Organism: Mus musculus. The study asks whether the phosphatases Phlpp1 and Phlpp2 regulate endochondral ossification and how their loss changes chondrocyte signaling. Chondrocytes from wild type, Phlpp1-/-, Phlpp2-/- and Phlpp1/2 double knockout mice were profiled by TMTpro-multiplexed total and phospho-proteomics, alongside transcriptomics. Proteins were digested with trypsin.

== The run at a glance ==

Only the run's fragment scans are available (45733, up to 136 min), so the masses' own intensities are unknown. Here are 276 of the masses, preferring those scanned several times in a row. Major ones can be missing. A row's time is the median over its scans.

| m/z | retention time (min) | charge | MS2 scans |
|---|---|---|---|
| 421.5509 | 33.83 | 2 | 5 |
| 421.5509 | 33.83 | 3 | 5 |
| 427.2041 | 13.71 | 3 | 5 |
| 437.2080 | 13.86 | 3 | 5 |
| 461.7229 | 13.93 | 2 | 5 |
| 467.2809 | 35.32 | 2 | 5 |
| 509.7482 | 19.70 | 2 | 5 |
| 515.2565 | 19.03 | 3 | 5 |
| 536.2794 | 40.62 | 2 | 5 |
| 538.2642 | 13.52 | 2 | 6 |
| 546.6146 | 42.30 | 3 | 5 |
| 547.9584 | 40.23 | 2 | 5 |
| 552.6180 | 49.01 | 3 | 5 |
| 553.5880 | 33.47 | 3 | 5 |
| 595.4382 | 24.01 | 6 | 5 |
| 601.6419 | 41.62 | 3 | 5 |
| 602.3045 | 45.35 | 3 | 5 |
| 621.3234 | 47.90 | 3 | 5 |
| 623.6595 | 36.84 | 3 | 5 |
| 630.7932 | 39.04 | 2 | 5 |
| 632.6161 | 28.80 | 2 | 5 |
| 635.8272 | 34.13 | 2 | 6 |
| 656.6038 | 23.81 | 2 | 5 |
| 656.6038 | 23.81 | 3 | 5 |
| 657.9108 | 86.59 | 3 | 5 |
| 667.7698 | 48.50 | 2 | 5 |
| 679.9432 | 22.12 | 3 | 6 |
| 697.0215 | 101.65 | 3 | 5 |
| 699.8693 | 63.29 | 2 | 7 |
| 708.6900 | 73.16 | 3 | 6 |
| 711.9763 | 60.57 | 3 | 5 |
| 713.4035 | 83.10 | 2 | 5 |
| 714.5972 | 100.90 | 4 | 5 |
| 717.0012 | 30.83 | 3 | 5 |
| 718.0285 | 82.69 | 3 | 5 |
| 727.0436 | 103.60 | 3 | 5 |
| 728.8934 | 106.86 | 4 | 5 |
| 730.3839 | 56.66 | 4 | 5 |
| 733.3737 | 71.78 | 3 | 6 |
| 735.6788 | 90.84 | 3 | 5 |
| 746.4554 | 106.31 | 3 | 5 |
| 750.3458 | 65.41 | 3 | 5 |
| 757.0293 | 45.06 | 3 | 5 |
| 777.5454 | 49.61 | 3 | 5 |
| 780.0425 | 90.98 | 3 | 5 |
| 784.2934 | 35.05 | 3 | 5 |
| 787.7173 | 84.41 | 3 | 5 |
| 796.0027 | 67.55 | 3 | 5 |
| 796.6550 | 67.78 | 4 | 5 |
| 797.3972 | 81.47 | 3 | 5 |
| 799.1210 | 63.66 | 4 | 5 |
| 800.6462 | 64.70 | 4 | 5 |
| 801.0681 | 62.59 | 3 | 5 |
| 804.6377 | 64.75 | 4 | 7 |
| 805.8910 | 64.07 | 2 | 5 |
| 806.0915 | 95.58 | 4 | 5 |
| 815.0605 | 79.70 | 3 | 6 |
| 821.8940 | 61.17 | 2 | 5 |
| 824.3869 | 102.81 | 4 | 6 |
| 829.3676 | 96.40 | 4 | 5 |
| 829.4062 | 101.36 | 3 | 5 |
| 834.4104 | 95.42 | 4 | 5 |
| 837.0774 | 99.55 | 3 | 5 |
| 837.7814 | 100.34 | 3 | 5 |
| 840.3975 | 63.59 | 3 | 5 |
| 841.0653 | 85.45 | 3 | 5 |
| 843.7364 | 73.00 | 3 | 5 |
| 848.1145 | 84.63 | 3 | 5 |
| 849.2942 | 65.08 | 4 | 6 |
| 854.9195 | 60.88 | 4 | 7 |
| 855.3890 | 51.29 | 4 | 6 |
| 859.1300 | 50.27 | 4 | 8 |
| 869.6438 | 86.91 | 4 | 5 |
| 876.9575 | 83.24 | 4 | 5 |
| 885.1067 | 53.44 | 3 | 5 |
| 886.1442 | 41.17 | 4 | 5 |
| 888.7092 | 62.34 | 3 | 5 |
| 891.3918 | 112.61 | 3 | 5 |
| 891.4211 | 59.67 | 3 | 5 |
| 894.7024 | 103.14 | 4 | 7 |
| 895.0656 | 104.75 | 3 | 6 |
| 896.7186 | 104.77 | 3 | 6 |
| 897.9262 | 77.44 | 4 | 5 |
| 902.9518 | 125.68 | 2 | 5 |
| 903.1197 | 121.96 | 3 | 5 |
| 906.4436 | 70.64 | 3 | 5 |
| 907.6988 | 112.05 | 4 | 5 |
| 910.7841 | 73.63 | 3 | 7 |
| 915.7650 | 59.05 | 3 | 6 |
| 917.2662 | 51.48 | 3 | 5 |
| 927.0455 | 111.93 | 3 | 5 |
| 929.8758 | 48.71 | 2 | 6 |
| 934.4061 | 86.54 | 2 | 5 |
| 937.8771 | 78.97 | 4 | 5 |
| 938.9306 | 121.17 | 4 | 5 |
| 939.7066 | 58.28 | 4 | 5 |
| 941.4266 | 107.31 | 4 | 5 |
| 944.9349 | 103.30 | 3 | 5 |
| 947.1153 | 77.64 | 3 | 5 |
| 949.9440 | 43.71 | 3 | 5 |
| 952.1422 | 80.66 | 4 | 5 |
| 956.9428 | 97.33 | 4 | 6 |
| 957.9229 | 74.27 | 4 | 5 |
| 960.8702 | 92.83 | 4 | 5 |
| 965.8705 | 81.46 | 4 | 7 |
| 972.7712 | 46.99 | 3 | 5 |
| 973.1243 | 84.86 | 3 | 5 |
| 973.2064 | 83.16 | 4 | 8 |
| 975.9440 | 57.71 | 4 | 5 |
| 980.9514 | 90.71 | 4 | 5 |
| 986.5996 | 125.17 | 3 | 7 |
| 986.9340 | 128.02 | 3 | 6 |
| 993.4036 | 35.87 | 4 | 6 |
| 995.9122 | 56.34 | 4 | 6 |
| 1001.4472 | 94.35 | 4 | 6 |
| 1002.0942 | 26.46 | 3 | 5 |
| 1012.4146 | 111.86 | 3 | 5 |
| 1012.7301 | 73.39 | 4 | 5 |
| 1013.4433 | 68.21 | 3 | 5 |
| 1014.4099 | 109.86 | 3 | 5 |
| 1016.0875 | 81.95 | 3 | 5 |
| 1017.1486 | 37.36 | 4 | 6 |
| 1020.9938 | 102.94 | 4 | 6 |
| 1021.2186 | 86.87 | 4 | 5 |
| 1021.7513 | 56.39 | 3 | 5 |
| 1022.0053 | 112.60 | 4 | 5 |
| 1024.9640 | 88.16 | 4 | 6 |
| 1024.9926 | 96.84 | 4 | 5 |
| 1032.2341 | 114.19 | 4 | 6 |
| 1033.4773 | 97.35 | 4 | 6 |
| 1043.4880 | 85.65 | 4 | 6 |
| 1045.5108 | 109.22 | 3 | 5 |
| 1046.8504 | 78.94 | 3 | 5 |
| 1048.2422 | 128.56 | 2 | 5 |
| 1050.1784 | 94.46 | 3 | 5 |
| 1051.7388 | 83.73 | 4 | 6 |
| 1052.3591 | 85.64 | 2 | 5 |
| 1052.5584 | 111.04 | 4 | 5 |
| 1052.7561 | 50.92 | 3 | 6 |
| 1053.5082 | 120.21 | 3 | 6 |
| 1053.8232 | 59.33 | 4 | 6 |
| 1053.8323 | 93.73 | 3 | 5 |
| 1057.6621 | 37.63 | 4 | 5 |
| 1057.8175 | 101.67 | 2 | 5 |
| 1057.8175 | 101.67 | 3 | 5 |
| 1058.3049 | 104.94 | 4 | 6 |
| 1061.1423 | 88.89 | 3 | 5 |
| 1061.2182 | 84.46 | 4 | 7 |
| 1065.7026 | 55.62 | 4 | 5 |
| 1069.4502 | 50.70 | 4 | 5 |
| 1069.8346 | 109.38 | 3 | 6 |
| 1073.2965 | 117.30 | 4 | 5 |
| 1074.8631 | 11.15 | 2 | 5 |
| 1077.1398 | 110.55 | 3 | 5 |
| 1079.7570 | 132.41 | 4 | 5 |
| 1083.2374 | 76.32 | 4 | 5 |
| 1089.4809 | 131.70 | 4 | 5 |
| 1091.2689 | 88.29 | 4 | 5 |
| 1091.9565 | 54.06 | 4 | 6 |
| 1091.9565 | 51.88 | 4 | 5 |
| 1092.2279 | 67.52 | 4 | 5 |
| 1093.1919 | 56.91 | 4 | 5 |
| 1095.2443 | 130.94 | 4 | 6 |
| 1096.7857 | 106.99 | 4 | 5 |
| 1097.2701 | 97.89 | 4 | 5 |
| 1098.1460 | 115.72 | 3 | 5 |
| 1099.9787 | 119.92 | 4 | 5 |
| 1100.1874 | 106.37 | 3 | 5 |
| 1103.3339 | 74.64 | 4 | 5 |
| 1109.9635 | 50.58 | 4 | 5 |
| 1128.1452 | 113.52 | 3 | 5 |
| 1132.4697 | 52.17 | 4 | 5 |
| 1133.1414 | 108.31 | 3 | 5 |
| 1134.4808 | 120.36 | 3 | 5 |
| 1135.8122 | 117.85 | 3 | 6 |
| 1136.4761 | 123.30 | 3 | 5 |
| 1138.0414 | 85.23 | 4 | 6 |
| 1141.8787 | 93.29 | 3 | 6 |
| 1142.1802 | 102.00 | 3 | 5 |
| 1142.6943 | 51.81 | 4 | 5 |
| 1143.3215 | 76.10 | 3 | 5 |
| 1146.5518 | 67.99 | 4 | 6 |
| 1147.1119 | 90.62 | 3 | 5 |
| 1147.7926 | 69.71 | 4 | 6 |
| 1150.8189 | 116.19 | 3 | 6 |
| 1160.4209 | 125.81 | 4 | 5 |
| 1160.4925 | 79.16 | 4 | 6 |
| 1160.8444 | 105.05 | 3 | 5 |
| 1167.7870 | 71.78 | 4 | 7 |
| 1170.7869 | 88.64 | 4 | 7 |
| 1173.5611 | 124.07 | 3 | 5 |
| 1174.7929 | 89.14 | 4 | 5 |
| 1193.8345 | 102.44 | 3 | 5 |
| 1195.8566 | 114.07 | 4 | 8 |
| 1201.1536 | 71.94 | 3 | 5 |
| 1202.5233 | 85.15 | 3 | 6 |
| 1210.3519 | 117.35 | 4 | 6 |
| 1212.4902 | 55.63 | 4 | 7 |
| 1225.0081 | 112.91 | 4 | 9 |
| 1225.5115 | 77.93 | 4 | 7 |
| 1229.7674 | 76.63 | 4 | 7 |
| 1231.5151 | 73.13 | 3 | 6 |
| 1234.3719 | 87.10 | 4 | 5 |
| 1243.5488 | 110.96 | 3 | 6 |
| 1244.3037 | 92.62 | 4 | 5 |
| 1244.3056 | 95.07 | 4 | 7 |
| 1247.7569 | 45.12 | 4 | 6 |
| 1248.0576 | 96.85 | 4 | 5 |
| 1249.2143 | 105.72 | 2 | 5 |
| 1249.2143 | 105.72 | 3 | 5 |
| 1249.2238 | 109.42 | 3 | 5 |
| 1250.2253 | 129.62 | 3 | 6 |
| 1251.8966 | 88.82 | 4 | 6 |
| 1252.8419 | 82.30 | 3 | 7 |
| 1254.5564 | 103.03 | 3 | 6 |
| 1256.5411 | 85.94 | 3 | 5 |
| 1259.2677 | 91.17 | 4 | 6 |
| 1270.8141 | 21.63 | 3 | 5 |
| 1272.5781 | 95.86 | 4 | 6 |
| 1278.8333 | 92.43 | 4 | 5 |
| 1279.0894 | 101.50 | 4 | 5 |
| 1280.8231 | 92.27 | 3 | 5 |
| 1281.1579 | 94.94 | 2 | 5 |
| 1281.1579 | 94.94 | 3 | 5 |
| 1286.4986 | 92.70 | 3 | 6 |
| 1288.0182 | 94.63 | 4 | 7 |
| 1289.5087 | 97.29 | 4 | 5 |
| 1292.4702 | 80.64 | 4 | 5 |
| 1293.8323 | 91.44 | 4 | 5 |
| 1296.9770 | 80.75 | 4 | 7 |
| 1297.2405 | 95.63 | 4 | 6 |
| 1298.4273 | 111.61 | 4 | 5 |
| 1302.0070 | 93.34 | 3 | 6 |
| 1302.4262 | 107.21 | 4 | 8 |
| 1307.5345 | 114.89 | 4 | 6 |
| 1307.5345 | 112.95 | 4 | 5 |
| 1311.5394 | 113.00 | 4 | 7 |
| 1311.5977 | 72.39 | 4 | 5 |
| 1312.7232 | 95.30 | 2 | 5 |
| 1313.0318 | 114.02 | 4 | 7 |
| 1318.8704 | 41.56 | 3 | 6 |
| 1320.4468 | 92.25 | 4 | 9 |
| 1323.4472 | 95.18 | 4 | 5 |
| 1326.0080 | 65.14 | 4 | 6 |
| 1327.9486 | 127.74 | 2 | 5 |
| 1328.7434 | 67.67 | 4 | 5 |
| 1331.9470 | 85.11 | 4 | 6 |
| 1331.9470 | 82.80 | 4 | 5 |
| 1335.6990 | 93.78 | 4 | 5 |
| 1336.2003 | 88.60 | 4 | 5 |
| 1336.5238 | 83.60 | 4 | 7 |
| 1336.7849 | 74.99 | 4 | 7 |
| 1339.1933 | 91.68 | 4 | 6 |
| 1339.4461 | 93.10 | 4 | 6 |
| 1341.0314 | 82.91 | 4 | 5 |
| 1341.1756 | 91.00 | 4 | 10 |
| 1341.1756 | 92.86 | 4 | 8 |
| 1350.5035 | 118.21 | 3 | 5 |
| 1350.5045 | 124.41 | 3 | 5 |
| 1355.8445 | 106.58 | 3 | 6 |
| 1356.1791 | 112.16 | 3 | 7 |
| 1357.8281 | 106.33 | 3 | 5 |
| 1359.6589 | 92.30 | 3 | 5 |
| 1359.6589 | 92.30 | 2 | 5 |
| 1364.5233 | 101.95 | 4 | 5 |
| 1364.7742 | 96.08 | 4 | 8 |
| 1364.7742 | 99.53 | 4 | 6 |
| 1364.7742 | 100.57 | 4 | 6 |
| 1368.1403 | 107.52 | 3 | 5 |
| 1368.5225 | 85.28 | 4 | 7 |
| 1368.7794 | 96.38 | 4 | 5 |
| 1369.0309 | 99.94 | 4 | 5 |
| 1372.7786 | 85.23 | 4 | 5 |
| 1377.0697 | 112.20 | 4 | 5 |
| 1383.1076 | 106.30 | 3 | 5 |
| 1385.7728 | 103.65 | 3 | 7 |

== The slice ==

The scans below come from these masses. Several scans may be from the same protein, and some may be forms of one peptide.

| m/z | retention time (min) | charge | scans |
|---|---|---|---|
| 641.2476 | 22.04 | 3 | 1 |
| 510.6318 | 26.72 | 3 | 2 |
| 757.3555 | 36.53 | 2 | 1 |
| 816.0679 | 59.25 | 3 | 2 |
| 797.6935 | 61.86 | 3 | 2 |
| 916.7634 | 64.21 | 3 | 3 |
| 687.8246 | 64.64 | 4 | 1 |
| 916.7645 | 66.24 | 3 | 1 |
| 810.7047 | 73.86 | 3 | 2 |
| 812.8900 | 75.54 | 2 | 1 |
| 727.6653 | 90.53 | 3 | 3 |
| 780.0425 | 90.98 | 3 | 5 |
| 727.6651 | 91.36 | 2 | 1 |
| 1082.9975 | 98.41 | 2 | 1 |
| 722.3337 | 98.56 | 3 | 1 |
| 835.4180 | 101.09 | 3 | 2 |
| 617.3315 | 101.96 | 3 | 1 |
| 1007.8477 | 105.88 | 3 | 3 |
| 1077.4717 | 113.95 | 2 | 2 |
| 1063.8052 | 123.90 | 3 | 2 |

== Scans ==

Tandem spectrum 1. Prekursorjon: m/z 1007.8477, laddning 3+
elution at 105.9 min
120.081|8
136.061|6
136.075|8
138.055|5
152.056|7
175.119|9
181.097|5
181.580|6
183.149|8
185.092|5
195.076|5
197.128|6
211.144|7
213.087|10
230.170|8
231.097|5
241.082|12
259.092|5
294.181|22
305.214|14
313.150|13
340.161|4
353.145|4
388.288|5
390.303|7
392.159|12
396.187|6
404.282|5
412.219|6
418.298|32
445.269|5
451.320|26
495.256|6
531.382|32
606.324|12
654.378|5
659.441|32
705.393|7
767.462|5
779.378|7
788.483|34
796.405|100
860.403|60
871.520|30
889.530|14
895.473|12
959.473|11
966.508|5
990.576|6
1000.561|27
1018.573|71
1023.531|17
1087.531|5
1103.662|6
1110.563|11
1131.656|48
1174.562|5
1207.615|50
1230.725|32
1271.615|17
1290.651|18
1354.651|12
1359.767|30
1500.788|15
Proposed peptides:
#1 [+304.2071]-LLQETELVEPLT[+79.9663]PSGAVPNQAQM[+15.9949]R [99%]
Fragment matches: y1 (175.12), int. PL-CO (183.15), int. PS (185.09), int. VP (197.13), int. PL (211.14), int. ET-H2O (213.09), int. ET (231.10), whole tag (305.21), int. PSGA (313.15), int. PNQ (340.16), a1 (390.30), int. PLT[+79.9663] (392.16), int. PSGAV (412.22), b1 (418.30), b2 (531.38), b3 (659.44), b4 (788.48), y7-CH4SO (796.41), y7 (860.40), b5-H2O (871.52), b5 (889.53), y8-CH4SO (895.47), y8 (959.47), y9-CH4SO (966.51), a6 (990.58), b6-H2O (1000.56), b6 (1018.57), y10-CH4SO (1023.53), y10 (1087.53), a7 (1103.66), y11-CH4SO (1110.56), b7 (1131.66), y11 (1174.56), y12-CH4SO (1207.62), b8 (1230.73), y12 (1271.62), y13-H3PO4 (1354.65), b9 (1359.77)

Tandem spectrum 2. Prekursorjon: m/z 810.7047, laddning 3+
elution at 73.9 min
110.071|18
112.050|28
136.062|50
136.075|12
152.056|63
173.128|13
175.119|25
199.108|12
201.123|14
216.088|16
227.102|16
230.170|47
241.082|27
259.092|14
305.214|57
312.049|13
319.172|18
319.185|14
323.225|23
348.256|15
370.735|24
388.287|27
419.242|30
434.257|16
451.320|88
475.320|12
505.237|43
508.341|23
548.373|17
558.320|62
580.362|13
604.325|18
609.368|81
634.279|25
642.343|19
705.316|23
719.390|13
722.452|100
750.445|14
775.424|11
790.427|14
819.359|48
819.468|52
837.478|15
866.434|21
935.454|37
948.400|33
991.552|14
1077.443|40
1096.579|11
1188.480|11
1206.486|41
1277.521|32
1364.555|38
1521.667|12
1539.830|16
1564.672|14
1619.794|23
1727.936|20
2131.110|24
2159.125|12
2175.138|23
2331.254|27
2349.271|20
Proposed peptides:
#1 [+304.2071]-PSS[+79.9663]PISLSAEEENAEGEGSR [85%]
#2 [+304.2071]-PS[+79.9663]SPISLSAEEENAEGEGSR [15%]
Localization is not certain.
Fragment matches for the first candidate: y1 (175.12), whole tag (305.21), y3 (319.17), y5 (505.24), b3-H3PO4 (558.32), y6 (634.28), y7 (705.32), y8 (819.36), b5 (866.43), b6-H2O (935.45), y9 (948.40), y10 (1077.44), y11-H2O (1188.48), y11 (1206.49), y12 (1277.52), y13 (1364.56), y15 (1564.67)

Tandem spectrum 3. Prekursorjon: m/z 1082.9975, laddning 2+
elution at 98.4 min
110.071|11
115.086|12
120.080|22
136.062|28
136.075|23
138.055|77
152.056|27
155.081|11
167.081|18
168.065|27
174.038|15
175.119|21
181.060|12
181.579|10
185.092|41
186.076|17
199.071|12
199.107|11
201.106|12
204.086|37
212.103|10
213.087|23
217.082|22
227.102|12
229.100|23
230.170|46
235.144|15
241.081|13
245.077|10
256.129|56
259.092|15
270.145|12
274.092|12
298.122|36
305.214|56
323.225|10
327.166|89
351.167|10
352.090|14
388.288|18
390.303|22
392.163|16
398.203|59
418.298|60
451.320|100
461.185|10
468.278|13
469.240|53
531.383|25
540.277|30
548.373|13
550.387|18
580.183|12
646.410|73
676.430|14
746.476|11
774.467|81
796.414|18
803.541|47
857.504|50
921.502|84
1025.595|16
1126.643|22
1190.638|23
Proposed peptides:
#1 [+304.2071]-ILDQM[+15.9949]PATPSS[+79.9663]PMYVD [75%]
#2 [+304.2071]-ILDQM[+15.9949]PATPS[+79.9663]SPMYVD [10%]
Localization is not certain.
Fragment matches for the first candidate: imm(Y) (136.08), int. PAT (270.15), whole tag (305.21), int. PSS[+79.9663] (352.09), a1 (390.30), int. PMY (392.16), b1 (418.30), b2 (531.38), int. PSS[+79.9663]PM (580.18), b3 (646.41), a4 (746.48), b4 (774.47), b5-CH4SO (857.50), b5 (921.50), b7-CH4SO (1025.60), b8-CH4SO (1126.64), b8 (1190.64)

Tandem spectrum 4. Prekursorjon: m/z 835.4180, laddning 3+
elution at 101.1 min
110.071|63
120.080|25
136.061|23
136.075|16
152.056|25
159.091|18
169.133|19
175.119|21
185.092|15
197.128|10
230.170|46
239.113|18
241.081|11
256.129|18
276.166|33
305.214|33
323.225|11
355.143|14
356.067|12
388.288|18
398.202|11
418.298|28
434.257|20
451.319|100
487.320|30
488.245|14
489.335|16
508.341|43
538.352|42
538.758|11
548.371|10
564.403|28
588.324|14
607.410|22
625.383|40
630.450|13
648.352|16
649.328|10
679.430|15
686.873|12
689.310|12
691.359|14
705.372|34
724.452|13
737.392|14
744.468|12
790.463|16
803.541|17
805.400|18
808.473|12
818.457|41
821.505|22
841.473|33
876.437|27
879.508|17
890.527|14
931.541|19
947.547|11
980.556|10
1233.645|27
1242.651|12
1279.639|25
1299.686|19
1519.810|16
Proposed peptides:
#1 [+304.2071]-IS[+79.9663]PEQHWDFTAEDLK[+304.2071] [99%]
Fragment matches: imm(H) (110.07), imm(F) (120.08), imm(W) (159.09), whole tag (305.21), b1 (418.30), y1 (451.32), b2-H3PO4 (487.32), b6++ (538.76), y2 (564.40), y3 (679.43), b8++ (689.31), y4-H2O (790.46), y4 (808.47), b5-H3PO4 (841.47), y5 (879.51), y6 (980.56), y8 (1242.65), b8-H3PO4 (1279.64)

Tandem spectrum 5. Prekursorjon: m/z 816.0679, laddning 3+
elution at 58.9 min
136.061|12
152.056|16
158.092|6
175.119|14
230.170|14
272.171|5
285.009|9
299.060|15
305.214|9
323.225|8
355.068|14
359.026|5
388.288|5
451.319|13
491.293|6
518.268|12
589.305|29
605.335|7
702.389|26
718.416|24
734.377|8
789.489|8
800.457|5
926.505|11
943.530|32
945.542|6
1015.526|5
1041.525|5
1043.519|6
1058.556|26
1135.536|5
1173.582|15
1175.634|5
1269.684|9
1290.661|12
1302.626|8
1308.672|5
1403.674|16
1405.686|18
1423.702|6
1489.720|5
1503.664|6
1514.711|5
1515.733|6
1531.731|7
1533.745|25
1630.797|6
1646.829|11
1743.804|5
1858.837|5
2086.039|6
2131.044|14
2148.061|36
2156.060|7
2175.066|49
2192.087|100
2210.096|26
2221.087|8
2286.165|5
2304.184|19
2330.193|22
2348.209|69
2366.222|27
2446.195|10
Proposed peptides:
#1 [+304.2071]-SRTS[+79.9663]VQTEDDQLIAGQSAR [45%]
#2 [+304.2071]-S[+79.9663]RTSVQTEDDQLIAGQSAR [35%]
#3 [+304.2071]-SRT[+79.9663]SVQTEDDQLIAGQSAR [15%]
Localization is not certain.
Fragment matches for the first candidate: y1-NH3 (158.09), y1 (175.12), whole tag (305.21), y5 (518.27), y6 (589.31), y7 (702.39), b4-H3PO4 (718.42), y9-NH3 (926.51), y9 (943.53), b6-H3PO4 (945.54), a6 (1015.53), y10-NH3 (1041.53), b6 (1043.52), y10 (1058.56), y11 (1173.58), b8-H3PO4 (1175.63), b9-H3PO4 (1290.66), y12 (1302.63), y13 (1403.67), b10-H3PO4 (1405.69), b10 (1503.66), y14-NH3 (1514.71), y14 (1531.73), b11-H3PO4 (1533.75), y15 (1630.80), b12-H3PO4 (1646.83), parent (2446.20)

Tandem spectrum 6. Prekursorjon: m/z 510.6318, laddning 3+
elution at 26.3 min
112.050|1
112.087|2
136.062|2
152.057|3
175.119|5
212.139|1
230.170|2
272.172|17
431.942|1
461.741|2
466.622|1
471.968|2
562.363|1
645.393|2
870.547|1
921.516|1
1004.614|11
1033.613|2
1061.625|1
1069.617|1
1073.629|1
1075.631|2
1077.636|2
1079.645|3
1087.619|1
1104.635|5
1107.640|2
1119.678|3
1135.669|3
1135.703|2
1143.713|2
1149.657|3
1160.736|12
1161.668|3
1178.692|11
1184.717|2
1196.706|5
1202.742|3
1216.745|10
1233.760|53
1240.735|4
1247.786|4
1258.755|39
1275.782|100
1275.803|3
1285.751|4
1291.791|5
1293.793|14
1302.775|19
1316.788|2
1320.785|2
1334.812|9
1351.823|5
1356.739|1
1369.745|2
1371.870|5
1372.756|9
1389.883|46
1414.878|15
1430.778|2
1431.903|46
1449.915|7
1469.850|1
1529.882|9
Proposed peptides:
#1 [+304.2071]-TRPK[+304.2071]S[+79.9663]PR [90%]
Fragment matches: imm(R-NH3) (112.09), y1 (175.12), y2 (272.17), b2 (562.36), y5-H3PO4 (870.55), b5-H3PO4 (1160.74), parent (1529.88)

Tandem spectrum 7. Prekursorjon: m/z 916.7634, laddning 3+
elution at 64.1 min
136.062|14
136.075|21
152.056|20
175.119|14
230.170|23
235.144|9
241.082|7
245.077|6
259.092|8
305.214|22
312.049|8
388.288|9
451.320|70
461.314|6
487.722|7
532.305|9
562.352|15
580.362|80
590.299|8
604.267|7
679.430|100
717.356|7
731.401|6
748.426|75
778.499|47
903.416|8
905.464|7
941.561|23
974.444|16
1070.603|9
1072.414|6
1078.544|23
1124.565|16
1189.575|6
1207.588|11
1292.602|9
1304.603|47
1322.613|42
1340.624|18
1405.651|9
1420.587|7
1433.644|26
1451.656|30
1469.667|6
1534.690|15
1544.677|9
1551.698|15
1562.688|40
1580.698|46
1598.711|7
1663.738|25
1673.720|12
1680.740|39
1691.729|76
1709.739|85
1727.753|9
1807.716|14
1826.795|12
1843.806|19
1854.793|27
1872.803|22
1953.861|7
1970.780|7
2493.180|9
Proposed peptides:
#1 [+304.2071]-RTADSSS[+79.9663]SEDEEEYVVEK[+304.2071] [45%]
#2 [+304.2071]-RTADSSSS[+79.9663]EDEEEYVVEK[+304.2071] [45%]
#3 [+304.2071]-RTADSS[+79.9663]SSEDEEEYVVEK[+304.2071] [10%]
Localization is not certain.
Fragment matches for the first candidate: imm(Y) (136.08), int. EE-H2O (241.08), int. ED (245.08), int. EE (259.09), whole tag (305.21), y1 (451.32), b1 (461.31), y2-H2O (562.35), y2 (580.36), y3 (679.43), b4-NH3 (731.40), b4 (748.43), y4 (778.50), b6-NH3 (905.46), y5 (941.56), y6 (1070.60), b8-H3PO4 (1078.54), b9-H3PO4 (1207.59), b10-H3PO4 (1322.61), b10 (1420.59), b11-H3PO4 (1451.66), b12-H3PO4 (1580.70), b13-H3PO4 (1709.74), b13 (1807.72), y12 (1826.80), b14-H3PO4 (1872.80), b14 (1970.78)

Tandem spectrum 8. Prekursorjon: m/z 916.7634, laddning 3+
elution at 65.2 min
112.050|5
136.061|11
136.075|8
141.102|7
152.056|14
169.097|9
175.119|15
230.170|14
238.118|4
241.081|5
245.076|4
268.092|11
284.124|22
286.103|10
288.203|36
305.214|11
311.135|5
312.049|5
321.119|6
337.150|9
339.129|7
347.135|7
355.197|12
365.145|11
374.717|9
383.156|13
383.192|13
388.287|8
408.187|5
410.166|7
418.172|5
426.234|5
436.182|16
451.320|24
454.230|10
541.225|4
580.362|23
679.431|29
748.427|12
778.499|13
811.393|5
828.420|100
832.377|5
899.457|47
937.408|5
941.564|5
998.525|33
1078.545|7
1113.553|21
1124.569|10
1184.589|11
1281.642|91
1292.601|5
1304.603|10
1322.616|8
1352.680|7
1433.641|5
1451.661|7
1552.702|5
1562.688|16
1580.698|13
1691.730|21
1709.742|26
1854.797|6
Proposed peptides:
#1 [+304.2071]-RTADSSSS[+79.9663]EDEEEYVVEK[+304.2071] [30%]
#2 [+304.2071]-RTADSSS[+79.9663]SEDEEEYVVEK[+304.2071] [25%]
#3 [+304.2071]-RTADSS[+79.9663]SSEDEEEYVVEK[+304.2071] [25%]
#4 [+304.2071]-RTADS[+79.9663]SSSEDEEEYVVEK[+304.2071] [15%]
Localization is not certain.
Fragment matches for the first candidate: imm(Y) (136.08), whole tag (305.21), b4++ (374.72), y1 (451.32), y2 (580.36), y3 (679.43), b4 (748.43), y4 (778.50), y5 (941.56), b8-H3PO4 (1078.55), b10-H3PO4 (1322.62), b11-H3PO4 (1451.66), b12-H3PO4 (1580.70), b13-H3PO4 (1709.74)

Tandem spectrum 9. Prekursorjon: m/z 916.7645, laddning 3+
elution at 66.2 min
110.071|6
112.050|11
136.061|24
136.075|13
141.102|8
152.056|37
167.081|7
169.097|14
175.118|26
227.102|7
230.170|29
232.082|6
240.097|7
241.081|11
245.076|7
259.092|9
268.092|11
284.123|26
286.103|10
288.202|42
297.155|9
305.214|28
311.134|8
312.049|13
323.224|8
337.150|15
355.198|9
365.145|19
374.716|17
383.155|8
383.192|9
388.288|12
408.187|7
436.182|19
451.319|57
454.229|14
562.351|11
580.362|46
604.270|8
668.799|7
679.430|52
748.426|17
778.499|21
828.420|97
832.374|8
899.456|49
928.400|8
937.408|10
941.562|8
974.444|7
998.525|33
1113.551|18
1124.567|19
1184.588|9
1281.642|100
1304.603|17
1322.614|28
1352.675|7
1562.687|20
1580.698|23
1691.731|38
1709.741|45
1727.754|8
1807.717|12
Proposed peptides:
#1 [+304.2071]-RTADSSS[+79.9663]SEDEEEYVVEK[+304.2071] [30%]
#2 [+304.2071]-RTADSS[+79.9663]SSEDEEEYVVEK[+304.2071] [20%]
#3 [+304.2071]-RTADSSSS[+79.9663]EDEEEYVVEK[+304.2071] [20%]
#4 [+304.2071]-RTADS[+79.9663]SSSEDEEEYVVEK[+304.2071] [15%]
Localization is not certain.
Fragment matches for the first candidate: imm(Y) (136.08), whole tag (305.21), b4++ (374.72), y1 (451.32), y2-H2O (562.35), y2 (580.36), y3 (679.43), b4 (748.43), y4 (778.50), y5 (941.56), b10-H3PO4 (1322.61), b12-H3PO4 (1580.70), b13-H3PO4 (1709.74), b13 (1807.72)

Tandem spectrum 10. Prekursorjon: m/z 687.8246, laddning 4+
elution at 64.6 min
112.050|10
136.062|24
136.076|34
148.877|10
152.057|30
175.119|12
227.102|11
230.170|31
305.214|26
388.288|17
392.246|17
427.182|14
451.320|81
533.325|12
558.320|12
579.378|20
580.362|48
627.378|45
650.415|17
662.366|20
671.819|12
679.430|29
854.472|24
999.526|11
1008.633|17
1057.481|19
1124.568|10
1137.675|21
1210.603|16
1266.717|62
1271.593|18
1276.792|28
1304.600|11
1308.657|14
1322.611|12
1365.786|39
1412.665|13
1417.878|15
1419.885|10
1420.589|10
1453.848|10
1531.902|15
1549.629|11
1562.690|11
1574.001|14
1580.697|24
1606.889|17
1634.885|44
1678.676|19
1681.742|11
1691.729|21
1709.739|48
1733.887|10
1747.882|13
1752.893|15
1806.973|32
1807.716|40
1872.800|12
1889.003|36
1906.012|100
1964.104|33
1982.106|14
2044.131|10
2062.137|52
Proposed peptides:
#1 [+304.2071]-RTADSSS[+79.9663]SEDEEEYVVEK[+304.2071] [25%]
#2 [+304.2071]-RTADSS[+79.9663]SSEDEEEYVVEK[+304.2071] [20%]
#3 [+304.2071]-RTADSSSS[+79.9663]EDEEEYVVEK[+304.2071] [20%]
#4 [+304.2071]-RTADS[+79.9663]SSSEDEEEYVVEK[+304.2071] [20%]
Localization is not certain.
Fragment matches for the first candidate: imm(Y) (136.08), whole tag (305.21), y1 (451.32), y2 (580.36), y3 (679.43), b10-H3PO4 (1322.61), b10 (1420.59), b11 (1549.63), b12-H3PO4 (1580.70), b12 (1678.68), b13-H3PO4 (1709.74), b13 (1807.72), b14-H3PO4 (1872.80)

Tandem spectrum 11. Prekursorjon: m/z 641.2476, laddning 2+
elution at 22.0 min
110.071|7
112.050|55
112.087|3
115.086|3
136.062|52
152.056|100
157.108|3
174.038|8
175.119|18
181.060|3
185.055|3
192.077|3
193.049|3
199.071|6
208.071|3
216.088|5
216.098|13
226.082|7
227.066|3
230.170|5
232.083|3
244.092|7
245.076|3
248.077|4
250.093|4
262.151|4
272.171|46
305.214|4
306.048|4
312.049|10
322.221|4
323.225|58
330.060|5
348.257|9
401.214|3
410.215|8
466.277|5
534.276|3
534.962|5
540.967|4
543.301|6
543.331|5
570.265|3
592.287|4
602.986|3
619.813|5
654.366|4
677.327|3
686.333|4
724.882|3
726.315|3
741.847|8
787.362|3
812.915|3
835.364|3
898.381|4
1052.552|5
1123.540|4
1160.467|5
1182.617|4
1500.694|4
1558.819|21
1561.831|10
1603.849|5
Proposed peptides: unassigned

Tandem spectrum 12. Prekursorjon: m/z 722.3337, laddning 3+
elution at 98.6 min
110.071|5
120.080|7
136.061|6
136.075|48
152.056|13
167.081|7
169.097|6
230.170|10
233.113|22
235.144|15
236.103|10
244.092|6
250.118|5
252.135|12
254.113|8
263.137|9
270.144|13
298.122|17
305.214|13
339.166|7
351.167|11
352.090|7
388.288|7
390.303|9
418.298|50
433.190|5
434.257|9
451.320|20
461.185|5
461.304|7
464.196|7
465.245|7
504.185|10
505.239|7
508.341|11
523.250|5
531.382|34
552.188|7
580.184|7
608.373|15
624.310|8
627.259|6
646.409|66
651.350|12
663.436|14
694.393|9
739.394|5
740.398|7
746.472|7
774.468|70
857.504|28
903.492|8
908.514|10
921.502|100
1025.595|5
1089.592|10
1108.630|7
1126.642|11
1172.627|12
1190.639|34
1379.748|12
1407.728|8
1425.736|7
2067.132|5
Proposed peptides:
#1 [+304.2071]-ILDQM[+15.9949]PATPSS[+79.9663]PMYVD [75%]
#2 [+304.2071]-ILDQM[+15.9949]PATPS[+79.9663]SPMYVD [15%]
#3 [+304.2071]-ILDQM[+15.9949]PATPSSPMY[+79.9663]VD [5%]
Localization is not certain.
Fragment matches for the first candidate: imm(Y) (136.08), int. PA (169.10), y2 (233.11), int. YV-CO (235.14), int. DQ (244.09), int. PAT-H2O (252.14), int. YV (263.14), int. PAT (270.14), whole tag (305.21), int. PSS[+79.9663] (352.09), a1 (390.30), b1 (418.30), b2 (531.38), int. PSS[+79.9663]PM (580.18), b3 (646.41), a4 (746.47), b4 (774.47), b5-CH4SO (857.50), b5-H2O (903.49), b5 (921.50), b7-CH4SO (1025.60), b7 (1089.59), b8-CH4SO (1126.64), b8-H2O (1172.63), b8 (1190.64)

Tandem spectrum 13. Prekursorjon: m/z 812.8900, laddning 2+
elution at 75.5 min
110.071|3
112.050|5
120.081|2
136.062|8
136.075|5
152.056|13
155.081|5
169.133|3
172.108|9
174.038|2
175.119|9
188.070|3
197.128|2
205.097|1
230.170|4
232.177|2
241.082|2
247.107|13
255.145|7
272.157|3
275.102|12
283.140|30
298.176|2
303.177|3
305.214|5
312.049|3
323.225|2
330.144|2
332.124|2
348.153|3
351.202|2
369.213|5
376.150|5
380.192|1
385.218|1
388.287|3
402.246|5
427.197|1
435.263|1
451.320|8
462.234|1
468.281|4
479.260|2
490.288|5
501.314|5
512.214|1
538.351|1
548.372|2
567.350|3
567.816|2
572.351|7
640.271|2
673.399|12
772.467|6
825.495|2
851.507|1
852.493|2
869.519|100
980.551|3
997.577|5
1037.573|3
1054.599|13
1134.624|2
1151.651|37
Proposed peptides:
#1 [+42.0106]-S[+79.9663]YTPGQPVTAVVQR [50%]
#2 [+42.0106]-SYT[+79.9663]PGQPVTAVVQR [50%]
Localization is not certain.
Fragment matches for the first candidate: imm(Y) (136.08), int. PG (155.08), int. PV-CO (169.13), y1 (175.12), int. PV (197.13), b2-H3PO4 (275.10), int. PGQ (283.14), int. PVT (298.18), y2 (303.18), int. PVTA (369.21), b3-H3PO4 (376.15), int. PGQP (380.19), y3-NH3 (385.22), y3 (402.25), y8++ (435.26), int. PVTAV (468.28), int. PGQPV (479.26), y9-H2O++ (490.29), y4 (501.31), int. PVTAVV (567.35), y11-NH3++ (567.82), y5 (572.35), y6 (673.40), y7 (772.47), y8-H2O (851.51), y8-NH3 (852.49), y8 (869.52), y9-NH3 (980.55), y9 (997.58), y10-NH3 (1037.57), y10 (1054.60), y11-NH3 (1134.62), y11 (1151.65)

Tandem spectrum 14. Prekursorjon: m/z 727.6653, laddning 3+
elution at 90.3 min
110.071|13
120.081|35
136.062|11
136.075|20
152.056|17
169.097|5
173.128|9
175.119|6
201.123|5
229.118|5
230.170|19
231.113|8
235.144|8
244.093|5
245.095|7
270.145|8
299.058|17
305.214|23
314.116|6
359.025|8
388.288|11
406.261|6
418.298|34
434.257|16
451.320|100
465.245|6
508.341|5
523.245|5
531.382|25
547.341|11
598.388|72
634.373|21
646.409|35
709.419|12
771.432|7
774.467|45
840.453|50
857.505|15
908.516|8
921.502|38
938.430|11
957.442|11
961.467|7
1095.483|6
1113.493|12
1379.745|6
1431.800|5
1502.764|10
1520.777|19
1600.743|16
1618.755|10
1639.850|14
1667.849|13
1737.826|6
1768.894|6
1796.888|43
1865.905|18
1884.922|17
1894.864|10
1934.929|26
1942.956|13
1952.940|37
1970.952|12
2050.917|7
Proposed peptides:
#1 [+304.2071]-ILDQM[+15.9949]PAT[+79.9663]PSSPM[+15.9949]YVD [40%]
#2 [+304.2071]-ILDQM[+15.9949]PATPSS[+79.9663]PM[+15.9949]YVD [35%]
#3 [+304.2071]-ILDQM[+15.9949]PATPS[+79.9663]SPM[+15.9949]YVD [5%]
#4 [+304.2071]-ILDQM[+15.9949]PATPSSPM[+15.9949]Y[+79.9663]VD [5%]
Localization is not certain.
Fragment matches for the first candidate: imm(Y) (136.08), whole tag (305.21), b1 (418.30), b2 (531.38), b3 (646.41), b4 (774.47), b5-CH4SO (857.51), b5 (921.50)

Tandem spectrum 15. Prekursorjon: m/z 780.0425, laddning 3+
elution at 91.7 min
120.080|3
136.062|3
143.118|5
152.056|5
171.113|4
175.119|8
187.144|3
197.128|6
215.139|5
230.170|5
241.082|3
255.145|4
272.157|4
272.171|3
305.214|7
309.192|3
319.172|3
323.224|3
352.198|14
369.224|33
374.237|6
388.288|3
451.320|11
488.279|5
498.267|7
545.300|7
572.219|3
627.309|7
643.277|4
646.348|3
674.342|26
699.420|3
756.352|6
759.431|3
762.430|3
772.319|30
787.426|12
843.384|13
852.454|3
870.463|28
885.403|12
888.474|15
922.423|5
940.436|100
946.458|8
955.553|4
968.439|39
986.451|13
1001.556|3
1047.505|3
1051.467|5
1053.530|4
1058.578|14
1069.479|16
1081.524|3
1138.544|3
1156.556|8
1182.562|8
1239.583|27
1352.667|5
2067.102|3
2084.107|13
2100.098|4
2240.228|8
Proposed peptides:
#1 [+304.2071]-S[+79.9663]GGGELTLGLEPSEEEPPR [99%]
Fragment matches: int. LG-CO (143.12), int. LG (171.11), y1 (175.12), int. LT-CO (187.14), int. LT-H2O (197.13), int. LT (215.14), y2-NH3 (255.15), y2 (272.17), whole tag (305.21), y3-NH3 (352.20), y3 (369.22), b3-H3PO4 (488.28), y4 (498.27), b4-H3PO4 (545.30), int. PSEEE (572.22), y5 (627.31), b4 (643.28), b5-H3PO4 (674.34), y6 (756.35), b5 (772.32), b6-H3PO4 (787.43), y7 (843.38), b6 (885.40), b7-H3PO4 (888.47), y8-H2O (922.42), y8 (940.44), b7-H2O (968.44), b7 (986.45), b8-H3PO4 (1001.56), y9-H2O (1051.47), b9-H3PO4 (1058.58), y9 (1069.48), b8-H2O (1081.52), b9-H2O (1138.54), b9 (1156.56), y10 (1182.56), y11 (1239.58), y12 (1352.67)

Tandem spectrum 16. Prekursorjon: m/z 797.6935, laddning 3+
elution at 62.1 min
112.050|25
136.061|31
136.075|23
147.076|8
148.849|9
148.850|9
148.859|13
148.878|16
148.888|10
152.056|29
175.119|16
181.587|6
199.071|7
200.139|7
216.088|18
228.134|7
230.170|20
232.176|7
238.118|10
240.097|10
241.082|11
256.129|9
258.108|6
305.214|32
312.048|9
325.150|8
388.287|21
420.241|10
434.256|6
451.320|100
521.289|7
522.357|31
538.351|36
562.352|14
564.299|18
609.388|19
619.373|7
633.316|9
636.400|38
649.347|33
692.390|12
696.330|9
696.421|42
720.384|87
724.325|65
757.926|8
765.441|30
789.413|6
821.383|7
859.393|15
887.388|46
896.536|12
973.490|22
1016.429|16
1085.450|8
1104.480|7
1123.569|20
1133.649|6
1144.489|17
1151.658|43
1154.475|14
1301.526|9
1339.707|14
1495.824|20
Proposed peptides:
#1 [+304.2071]-DSGC[+57.0215]YES[+79.9663]SENLENAK[+304.2071] [60%]
#2 [+304.2071]-DSGC[+57.0215]YESS[+79.9663]ENLENAK[+304.2071] [40%]
Localization is not certain.
Fragment matches for the first candidate: imm(Y) (136.08), whole tag (305.21), b1 (420.24), y1 (451.32), y2 (522.36), b3 (564.30), y3-NH3 (619.37), y3 (636.40), a4 (696.33), b4 (724.33), y4 (765.44), a5 (859.39), b5 (887.39), b6 (1016.43), b7-H3PO4 (1085.45), b9-H3PO4 (1301.53)

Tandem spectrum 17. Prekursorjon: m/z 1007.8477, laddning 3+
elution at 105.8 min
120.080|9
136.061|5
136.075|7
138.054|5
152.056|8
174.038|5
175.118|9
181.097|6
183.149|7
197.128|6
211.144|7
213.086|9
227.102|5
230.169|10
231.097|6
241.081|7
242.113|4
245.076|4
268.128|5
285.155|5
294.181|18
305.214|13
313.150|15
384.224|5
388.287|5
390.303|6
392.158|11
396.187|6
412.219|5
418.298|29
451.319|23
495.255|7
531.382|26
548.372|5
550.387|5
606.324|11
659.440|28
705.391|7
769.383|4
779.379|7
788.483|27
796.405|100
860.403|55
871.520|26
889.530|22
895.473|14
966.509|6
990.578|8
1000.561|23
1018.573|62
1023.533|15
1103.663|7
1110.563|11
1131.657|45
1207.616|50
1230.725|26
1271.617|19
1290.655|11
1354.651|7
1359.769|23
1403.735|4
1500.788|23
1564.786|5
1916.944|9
Same precursor as scan 1 and at about the same time. Shared peaks include that scan's b5, b6, b7, b8, b9, y1, y7 and y12.
Proposed peptides:
#1 [+304.2071]-LLQETELVEPLT[+79.9663]PSGAVPNQAQM[+15.9949]R [98%]
Fragment matches: y1 (175.12), int. PL-CO (183.15), int. VP (197.13), int. PL (211.14), int. ET-H2O (213.09), int. EP (227.10), int. ET (231.10), int. PSG (242.11), whole tag (305.21), int. PSGA (313.15), a1 (390.30), int. PLT[+79.9663] (392.16), int. PSGAV (412.22), b1 (418.30), b2 (531.38), b3 (659.44), b4 (788.48), y7-CH4SO (796.41), y7 (860.40), b5-H2O (871.52), b5 (889.53), y8-CH4SO (895.47), y9-CH4SO (966.51), a6 (990.58), b6-H2O (1000.56), b6 (1018.57), y10-CH4SO (1023.53), a7 (1103.66), y11-CH4SO (1110.56), b7 (1131.66), y12-CH4SO (1207.62), b8 (1230.73), y12 (1271.62), y13-H3PO4 (1354.65), b9 (1359.77), y15-H3PO4 (1564.79)

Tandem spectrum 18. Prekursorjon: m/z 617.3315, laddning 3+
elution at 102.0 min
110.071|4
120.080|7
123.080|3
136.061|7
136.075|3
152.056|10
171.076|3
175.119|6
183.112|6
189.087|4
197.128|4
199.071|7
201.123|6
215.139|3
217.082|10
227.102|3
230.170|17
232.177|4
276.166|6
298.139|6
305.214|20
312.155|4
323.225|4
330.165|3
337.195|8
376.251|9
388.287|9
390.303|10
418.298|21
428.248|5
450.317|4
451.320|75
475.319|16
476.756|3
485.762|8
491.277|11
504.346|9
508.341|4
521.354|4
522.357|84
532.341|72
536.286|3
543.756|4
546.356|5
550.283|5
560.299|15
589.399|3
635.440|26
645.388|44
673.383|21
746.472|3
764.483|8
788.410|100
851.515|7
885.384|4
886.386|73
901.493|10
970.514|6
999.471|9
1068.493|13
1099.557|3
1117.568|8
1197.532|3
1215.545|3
Proposed peptides:
#1 [+304.2071]-ADS[+79.9663]LDLSELAK[+304.2071] [99%]
Fragment matches: int. LS-H2O (183.11), int. SE-CO (189.09), int. SE-H2O (199.07), int. LS (201.12), int. SE (217.08), whole tag (305.21), int. LSE-H2O (312.16), int. LSE (330.17), b1 (376.25), y1 (451.32), b2 (491.28), y2-H2O (504.35), y2 (522.36), b3-H3PO4 (560.30), y3 (635.44), b4-H3PO4 (673.38), y4-H2O (746.47), y4 (764.48), b5-H3PO4 (788.41), y5 (851.52), b5 (886.39), b6-H3PO4 (901.49), b6 (999.47), b7-H2O (1068.49), b8-H3PO4 (1117.57), b8-H2O (1197.53), b8 (1215.55)

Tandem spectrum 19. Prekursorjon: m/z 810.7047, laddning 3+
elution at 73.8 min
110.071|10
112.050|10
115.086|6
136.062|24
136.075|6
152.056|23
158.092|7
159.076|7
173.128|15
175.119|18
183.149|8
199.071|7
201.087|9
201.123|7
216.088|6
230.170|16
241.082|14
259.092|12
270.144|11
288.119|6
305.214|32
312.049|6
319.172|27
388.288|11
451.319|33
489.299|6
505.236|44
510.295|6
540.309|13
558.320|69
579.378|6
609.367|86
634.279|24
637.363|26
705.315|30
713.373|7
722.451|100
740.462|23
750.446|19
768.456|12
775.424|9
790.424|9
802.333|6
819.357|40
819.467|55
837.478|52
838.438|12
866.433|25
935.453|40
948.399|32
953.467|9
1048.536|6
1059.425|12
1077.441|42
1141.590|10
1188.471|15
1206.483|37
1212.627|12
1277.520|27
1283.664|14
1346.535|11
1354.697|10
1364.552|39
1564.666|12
Same precursor as scan 2 and at about the same time. The peaks in common include that scan's y7, y8, y9, y10, y11, y12, y13 and y15.
Proposed peptides:
#1 [+304.2071]-PSS[+79.9663]PISLSAEEENAEGEGSR [98%]
Fragment matches: y1-NH3 (158.09), int. SA (159.08), int. IS-CO (173.13), y1 (175.12), int. AE (201.09), int. IS (201.12), int. EE-H2O (241.08), int. EE (259.09), int. SAE (288.12), whole tag (305.21), y3 (319.17), b2 (489.30), y5 (505.24), b3-H3PO4 (558.32), y6 (634.28), y7 (705.32), b5-H3PO4 (768.46), y8-NH3 (802.33), y8 (819.36), a5 (838.44), b5 (866.43), b6-H2O (935.45), y9 (948.40), b6 (953.47), b7-H2O (1048.54), y10-H2O (1059.43), y10 (1077.44), y11-H2O (1188.47), y11 (1206.48), y12 (1277.52), y13-H2O (1346.54), y13 (1364.55), y15 (1564.67)

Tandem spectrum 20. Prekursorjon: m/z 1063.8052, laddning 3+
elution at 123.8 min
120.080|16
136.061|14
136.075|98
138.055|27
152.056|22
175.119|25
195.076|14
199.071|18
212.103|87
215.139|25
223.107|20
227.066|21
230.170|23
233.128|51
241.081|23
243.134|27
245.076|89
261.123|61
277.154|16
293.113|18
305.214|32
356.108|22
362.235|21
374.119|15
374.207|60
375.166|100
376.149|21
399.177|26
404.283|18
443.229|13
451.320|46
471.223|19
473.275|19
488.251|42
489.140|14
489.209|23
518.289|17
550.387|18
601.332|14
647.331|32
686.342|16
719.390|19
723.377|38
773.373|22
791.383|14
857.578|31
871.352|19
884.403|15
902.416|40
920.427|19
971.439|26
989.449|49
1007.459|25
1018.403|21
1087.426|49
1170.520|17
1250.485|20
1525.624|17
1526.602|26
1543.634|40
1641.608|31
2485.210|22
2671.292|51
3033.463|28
Proposed peptides:
#1 [+304.2071]-GSS[+79.9663]EGSESYEEDPYLVVNPNYLLED [60%]
#2 [+304.2071]-GS[+79.9663]SEGSESYEEDPYLVVNPNYLLED [25%]
#3 [+304.2071]-GSSEGS[+79.9663]ESYEEDPYLVVNPNYLLED [5%]
Localization is not certain.
Fragment matches for the first candidate: imm(Y) (136.08), y2-H2O (245.08), whole tag (305.21), int. EED-H2O (356.11), b1 (362.24), int. EED (374.12), int. PYL (374.21), int. PNY (375.17), int. DPY (376.15), int. PYLV (473.28), int. PNYL (488.25), int. NPNY (489.21), b3-H3PO4 (518.29), int. PNYLL (601.33), b4-H3PO4 (647.33), b6-H3PO4 (791.38), b6-H2O (871.35), b7-H3PO4 (920.43), b8-H3PO4 (1007.46), b7 (1018.40), b8-H2O (1087.43), b9-H3PO4 (1170.52), b9-H2O (1250.49), b11 (1526.60), b12-H3PO4 (1543.63), b12 (1641.61)

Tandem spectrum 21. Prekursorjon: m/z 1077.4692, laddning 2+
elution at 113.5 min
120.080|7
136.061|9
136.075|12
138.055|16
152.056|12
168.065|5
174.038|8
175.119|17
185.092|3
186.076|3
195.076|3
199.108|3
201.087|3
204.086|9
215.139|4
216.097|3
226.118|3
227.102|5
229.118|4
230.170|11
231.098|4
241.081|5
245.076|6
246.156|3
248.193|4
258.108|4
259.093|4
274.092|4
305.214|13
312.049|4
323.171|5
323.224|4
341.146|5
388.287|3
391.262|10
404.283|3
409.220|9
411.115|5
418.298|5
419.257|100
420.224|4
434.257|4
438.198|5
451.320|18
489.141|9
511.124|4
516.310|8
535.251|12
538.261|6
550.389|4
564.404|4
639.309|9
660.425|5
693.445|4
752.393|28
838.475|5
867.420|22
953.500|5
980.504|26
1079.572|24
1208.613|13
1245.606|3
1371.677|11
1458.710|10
Proposed peptides: not identified

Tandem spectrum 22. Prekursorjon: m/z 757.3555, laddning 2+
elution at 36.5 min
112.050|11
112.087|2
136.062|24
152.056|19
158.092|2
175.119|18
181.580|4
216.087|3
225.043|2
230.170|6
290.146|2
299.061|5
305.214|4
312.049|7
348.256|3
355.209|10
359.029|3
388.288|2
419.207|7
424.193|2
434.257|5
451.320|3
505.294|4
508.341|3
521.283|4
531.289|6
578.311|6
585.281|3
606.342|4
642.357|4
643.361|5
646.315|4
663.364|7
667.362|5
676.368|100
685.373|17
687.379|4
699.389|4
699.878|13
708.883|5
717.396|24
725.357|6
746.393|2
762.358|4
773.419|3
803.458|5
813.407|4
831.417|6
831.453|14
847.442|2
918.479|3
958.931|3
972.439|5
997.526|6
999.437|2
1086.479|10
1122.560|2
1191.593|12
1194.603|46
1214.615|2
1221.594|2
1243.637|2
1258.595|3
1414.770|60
Proposed peptides:
#1 [+304.2071]-EATGPAPS[+79.9663]PM[+15.9949]R [90%]
Fragment matches: imm(R-NH3) (112.09), y1-NH3 (158.09), y1 (175.12), whole tag (305.21), y3-CH4SO (355.21), y3 (419.21), b1 (434.26), b2 (505.29), y5-H3PO4 (585.28), b3 (606.34), b4 (663.36), parent-CH4SO++ (725.36), a6 (803.46), b6 (831.45), b8-H3PO4 (997.53)

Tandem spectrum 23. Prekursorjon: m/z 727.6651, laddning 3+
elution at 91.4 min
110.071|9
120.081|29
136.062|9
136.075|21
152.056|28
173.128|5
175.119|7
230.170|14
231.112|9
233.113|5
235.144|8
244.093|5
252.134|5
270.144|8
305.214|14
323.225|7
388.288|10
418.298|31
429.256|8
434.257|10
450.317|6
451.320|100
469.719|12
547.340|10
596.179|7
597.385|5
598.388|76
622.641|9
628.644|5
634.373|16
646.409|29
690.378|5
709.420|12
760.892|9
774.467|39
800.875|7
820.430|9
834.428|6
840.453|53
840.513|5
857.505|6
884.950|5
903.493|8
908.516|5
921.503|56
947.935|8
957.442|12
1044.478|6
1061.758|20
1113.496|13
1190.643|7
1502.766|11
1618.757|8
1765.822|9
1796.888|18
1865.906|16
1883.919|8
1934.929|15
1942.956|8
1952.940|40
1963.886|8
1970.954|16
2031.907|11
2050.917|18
Proposed peptides:
#1 [+304.2071]-ILDQM[+15.9949]PATPSS[+79.9663]PM[+15.9949]YVD [65%]
#2 [+304.2071]-ILDQM[+15.9949]PATPS[+79.9663]SPM[+15.9949]YVD [15%]
#3 [+304.2071]-ILDQM[+15.9949]PATPSSPM[+15.9949]Y[+79.9663]VD [10%]
Localization is not certain.
Fragment matches for the first candidate: imm(Y) (136.08), y2 (233.11), whole tag (305.21), b1 (418.30), b3 (646.41), b4 (774.47), b5-CH4SO (857.51), b5-H2O (903.49), b5 (921.50), b8 (1190.64)

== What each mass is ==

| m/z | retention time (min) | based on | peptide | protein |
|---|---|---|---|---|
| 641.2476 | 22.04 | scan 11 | unlabelled | - |
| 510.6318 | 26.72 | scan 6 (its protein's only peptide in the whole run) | [+304.2071]-TRPK[+304.2071]S[+79.9663]PR | U2surp (rests on one peptide) |
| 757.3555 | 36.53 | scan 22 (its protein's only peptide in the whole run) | [+304.2071]-EATGPAPS[+79.9663]PM[+15.9949]R | Cdc20 (rests on one peptide) |
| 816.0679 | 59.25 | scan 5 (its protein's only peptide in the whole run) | [+304.2071]-SRTS[+79.9663]VQTEDDQLIAGQSAR (site uncertain) | Ctnna1 (or a close relative) (rests on one peptide) |
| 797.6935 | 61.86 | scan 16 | [+304.2071]-DSGC[+57.0215]YES[+79.9663]SENLENAK[+304.2071] (site uncertain) | Sash1 |
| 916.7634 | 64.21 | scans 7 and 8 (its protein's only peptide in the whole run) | [+304.2071]-RTADSSS[+79.9663]SEDEEEYVVEK[+304.2071] (site uncertain) | Cbx5 (rests on one peptide) |
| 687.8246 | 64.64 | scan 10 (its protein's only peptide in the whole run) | [+304.2071]-RTADSSS[+79.9663]SEDEEEYVVEK[+304.2071] (site uncertain) | Cbx5 (rests on one peptide) |
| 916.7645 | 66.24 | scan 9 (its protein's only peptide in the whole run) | [+304.2071]-RTADSSS[+79.9663]SEDEEEYVVEK[+304.2071] (site uncertain) | Cbx5 (rests on one peptide) |
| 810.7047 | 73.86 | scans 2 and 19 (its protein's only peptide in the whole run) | [+304.2071]-PSS[+79.9663]PISLSAEEENAEGEGSR | Smarcad1 (rests on one peptide) |
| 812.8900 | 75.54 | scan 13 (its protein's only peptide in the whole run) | [+42.0106]-S[+79.9663]YTPGQPVTAVVQR (site uncertain) | Tax1bp3 (rests on one peptide) |
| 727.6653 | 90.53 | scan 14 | [+304.2071]-ILDQM[+15.9949]PAT[+79.9663]PSSPM[+15.9949]YVD (site uncertain) | Map2k4 |
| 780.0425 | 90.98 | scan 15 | [+304.2071]-S[+79.9663]GGGELTLGLEPSEEEPPR | Erbb2 |
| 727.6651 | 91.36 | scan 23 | [+304.2071]-ILDQM[+15.9949]PATPSS[+79.9663]PM[+15.9949]YVD (site uncertain) | Map2k4 |
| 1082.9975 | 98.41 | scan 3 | [+304.2071]-ILDQM[+15.9949]PATPSS[+79.9663]PMYVD (site uncertain) | Map2k4 |
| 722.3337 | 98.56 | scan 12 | [+304.2071]-ILDQM[+15.9949]PATPSS[+79.9663]PMYVD (site uncertain) | Map2k4 |
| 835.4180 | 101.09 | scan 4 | [+304.2071]-IS[+79.9663]PEQHWDFTAEDLK[+304.2071] | Map2k4 |
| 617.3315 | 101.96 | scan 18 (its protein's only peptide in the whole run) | [+304.2071]-ADS[+79.9663]LDLSELAK[+304.2071] | Git2 (rests on one peptide) |
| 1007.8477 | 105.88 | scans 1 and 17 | [+304.2071]-LLQETELVEPLT[+79.9663]PSGAVPNQAQM[+15.9949]R | Erbb2 |
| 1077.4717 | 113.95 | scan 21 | unlabelled | - |
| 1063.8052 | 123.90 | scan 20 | [+304.2071]-GSS[+79.9663]EGSESYEEDPYLVVNPNYLLED (site uncertain) | Mcm6 |

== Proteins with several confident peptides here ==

- Scans 1, 15 and 17: 2 peptides of Receptor tyrosine-protein kinase erbB-2 (Erbb2, P70424). These scans cover residues 691-714 and 1055-1073 of its 1256 residues.
- Scans 3, 4, 12, 14 and 23: 2 peptides of Dual specificity mitogen-activated protein kinase kinase 4 (Map2k4, P47809). These scans cover residues 87-101 and 382-397 of its 397 residues.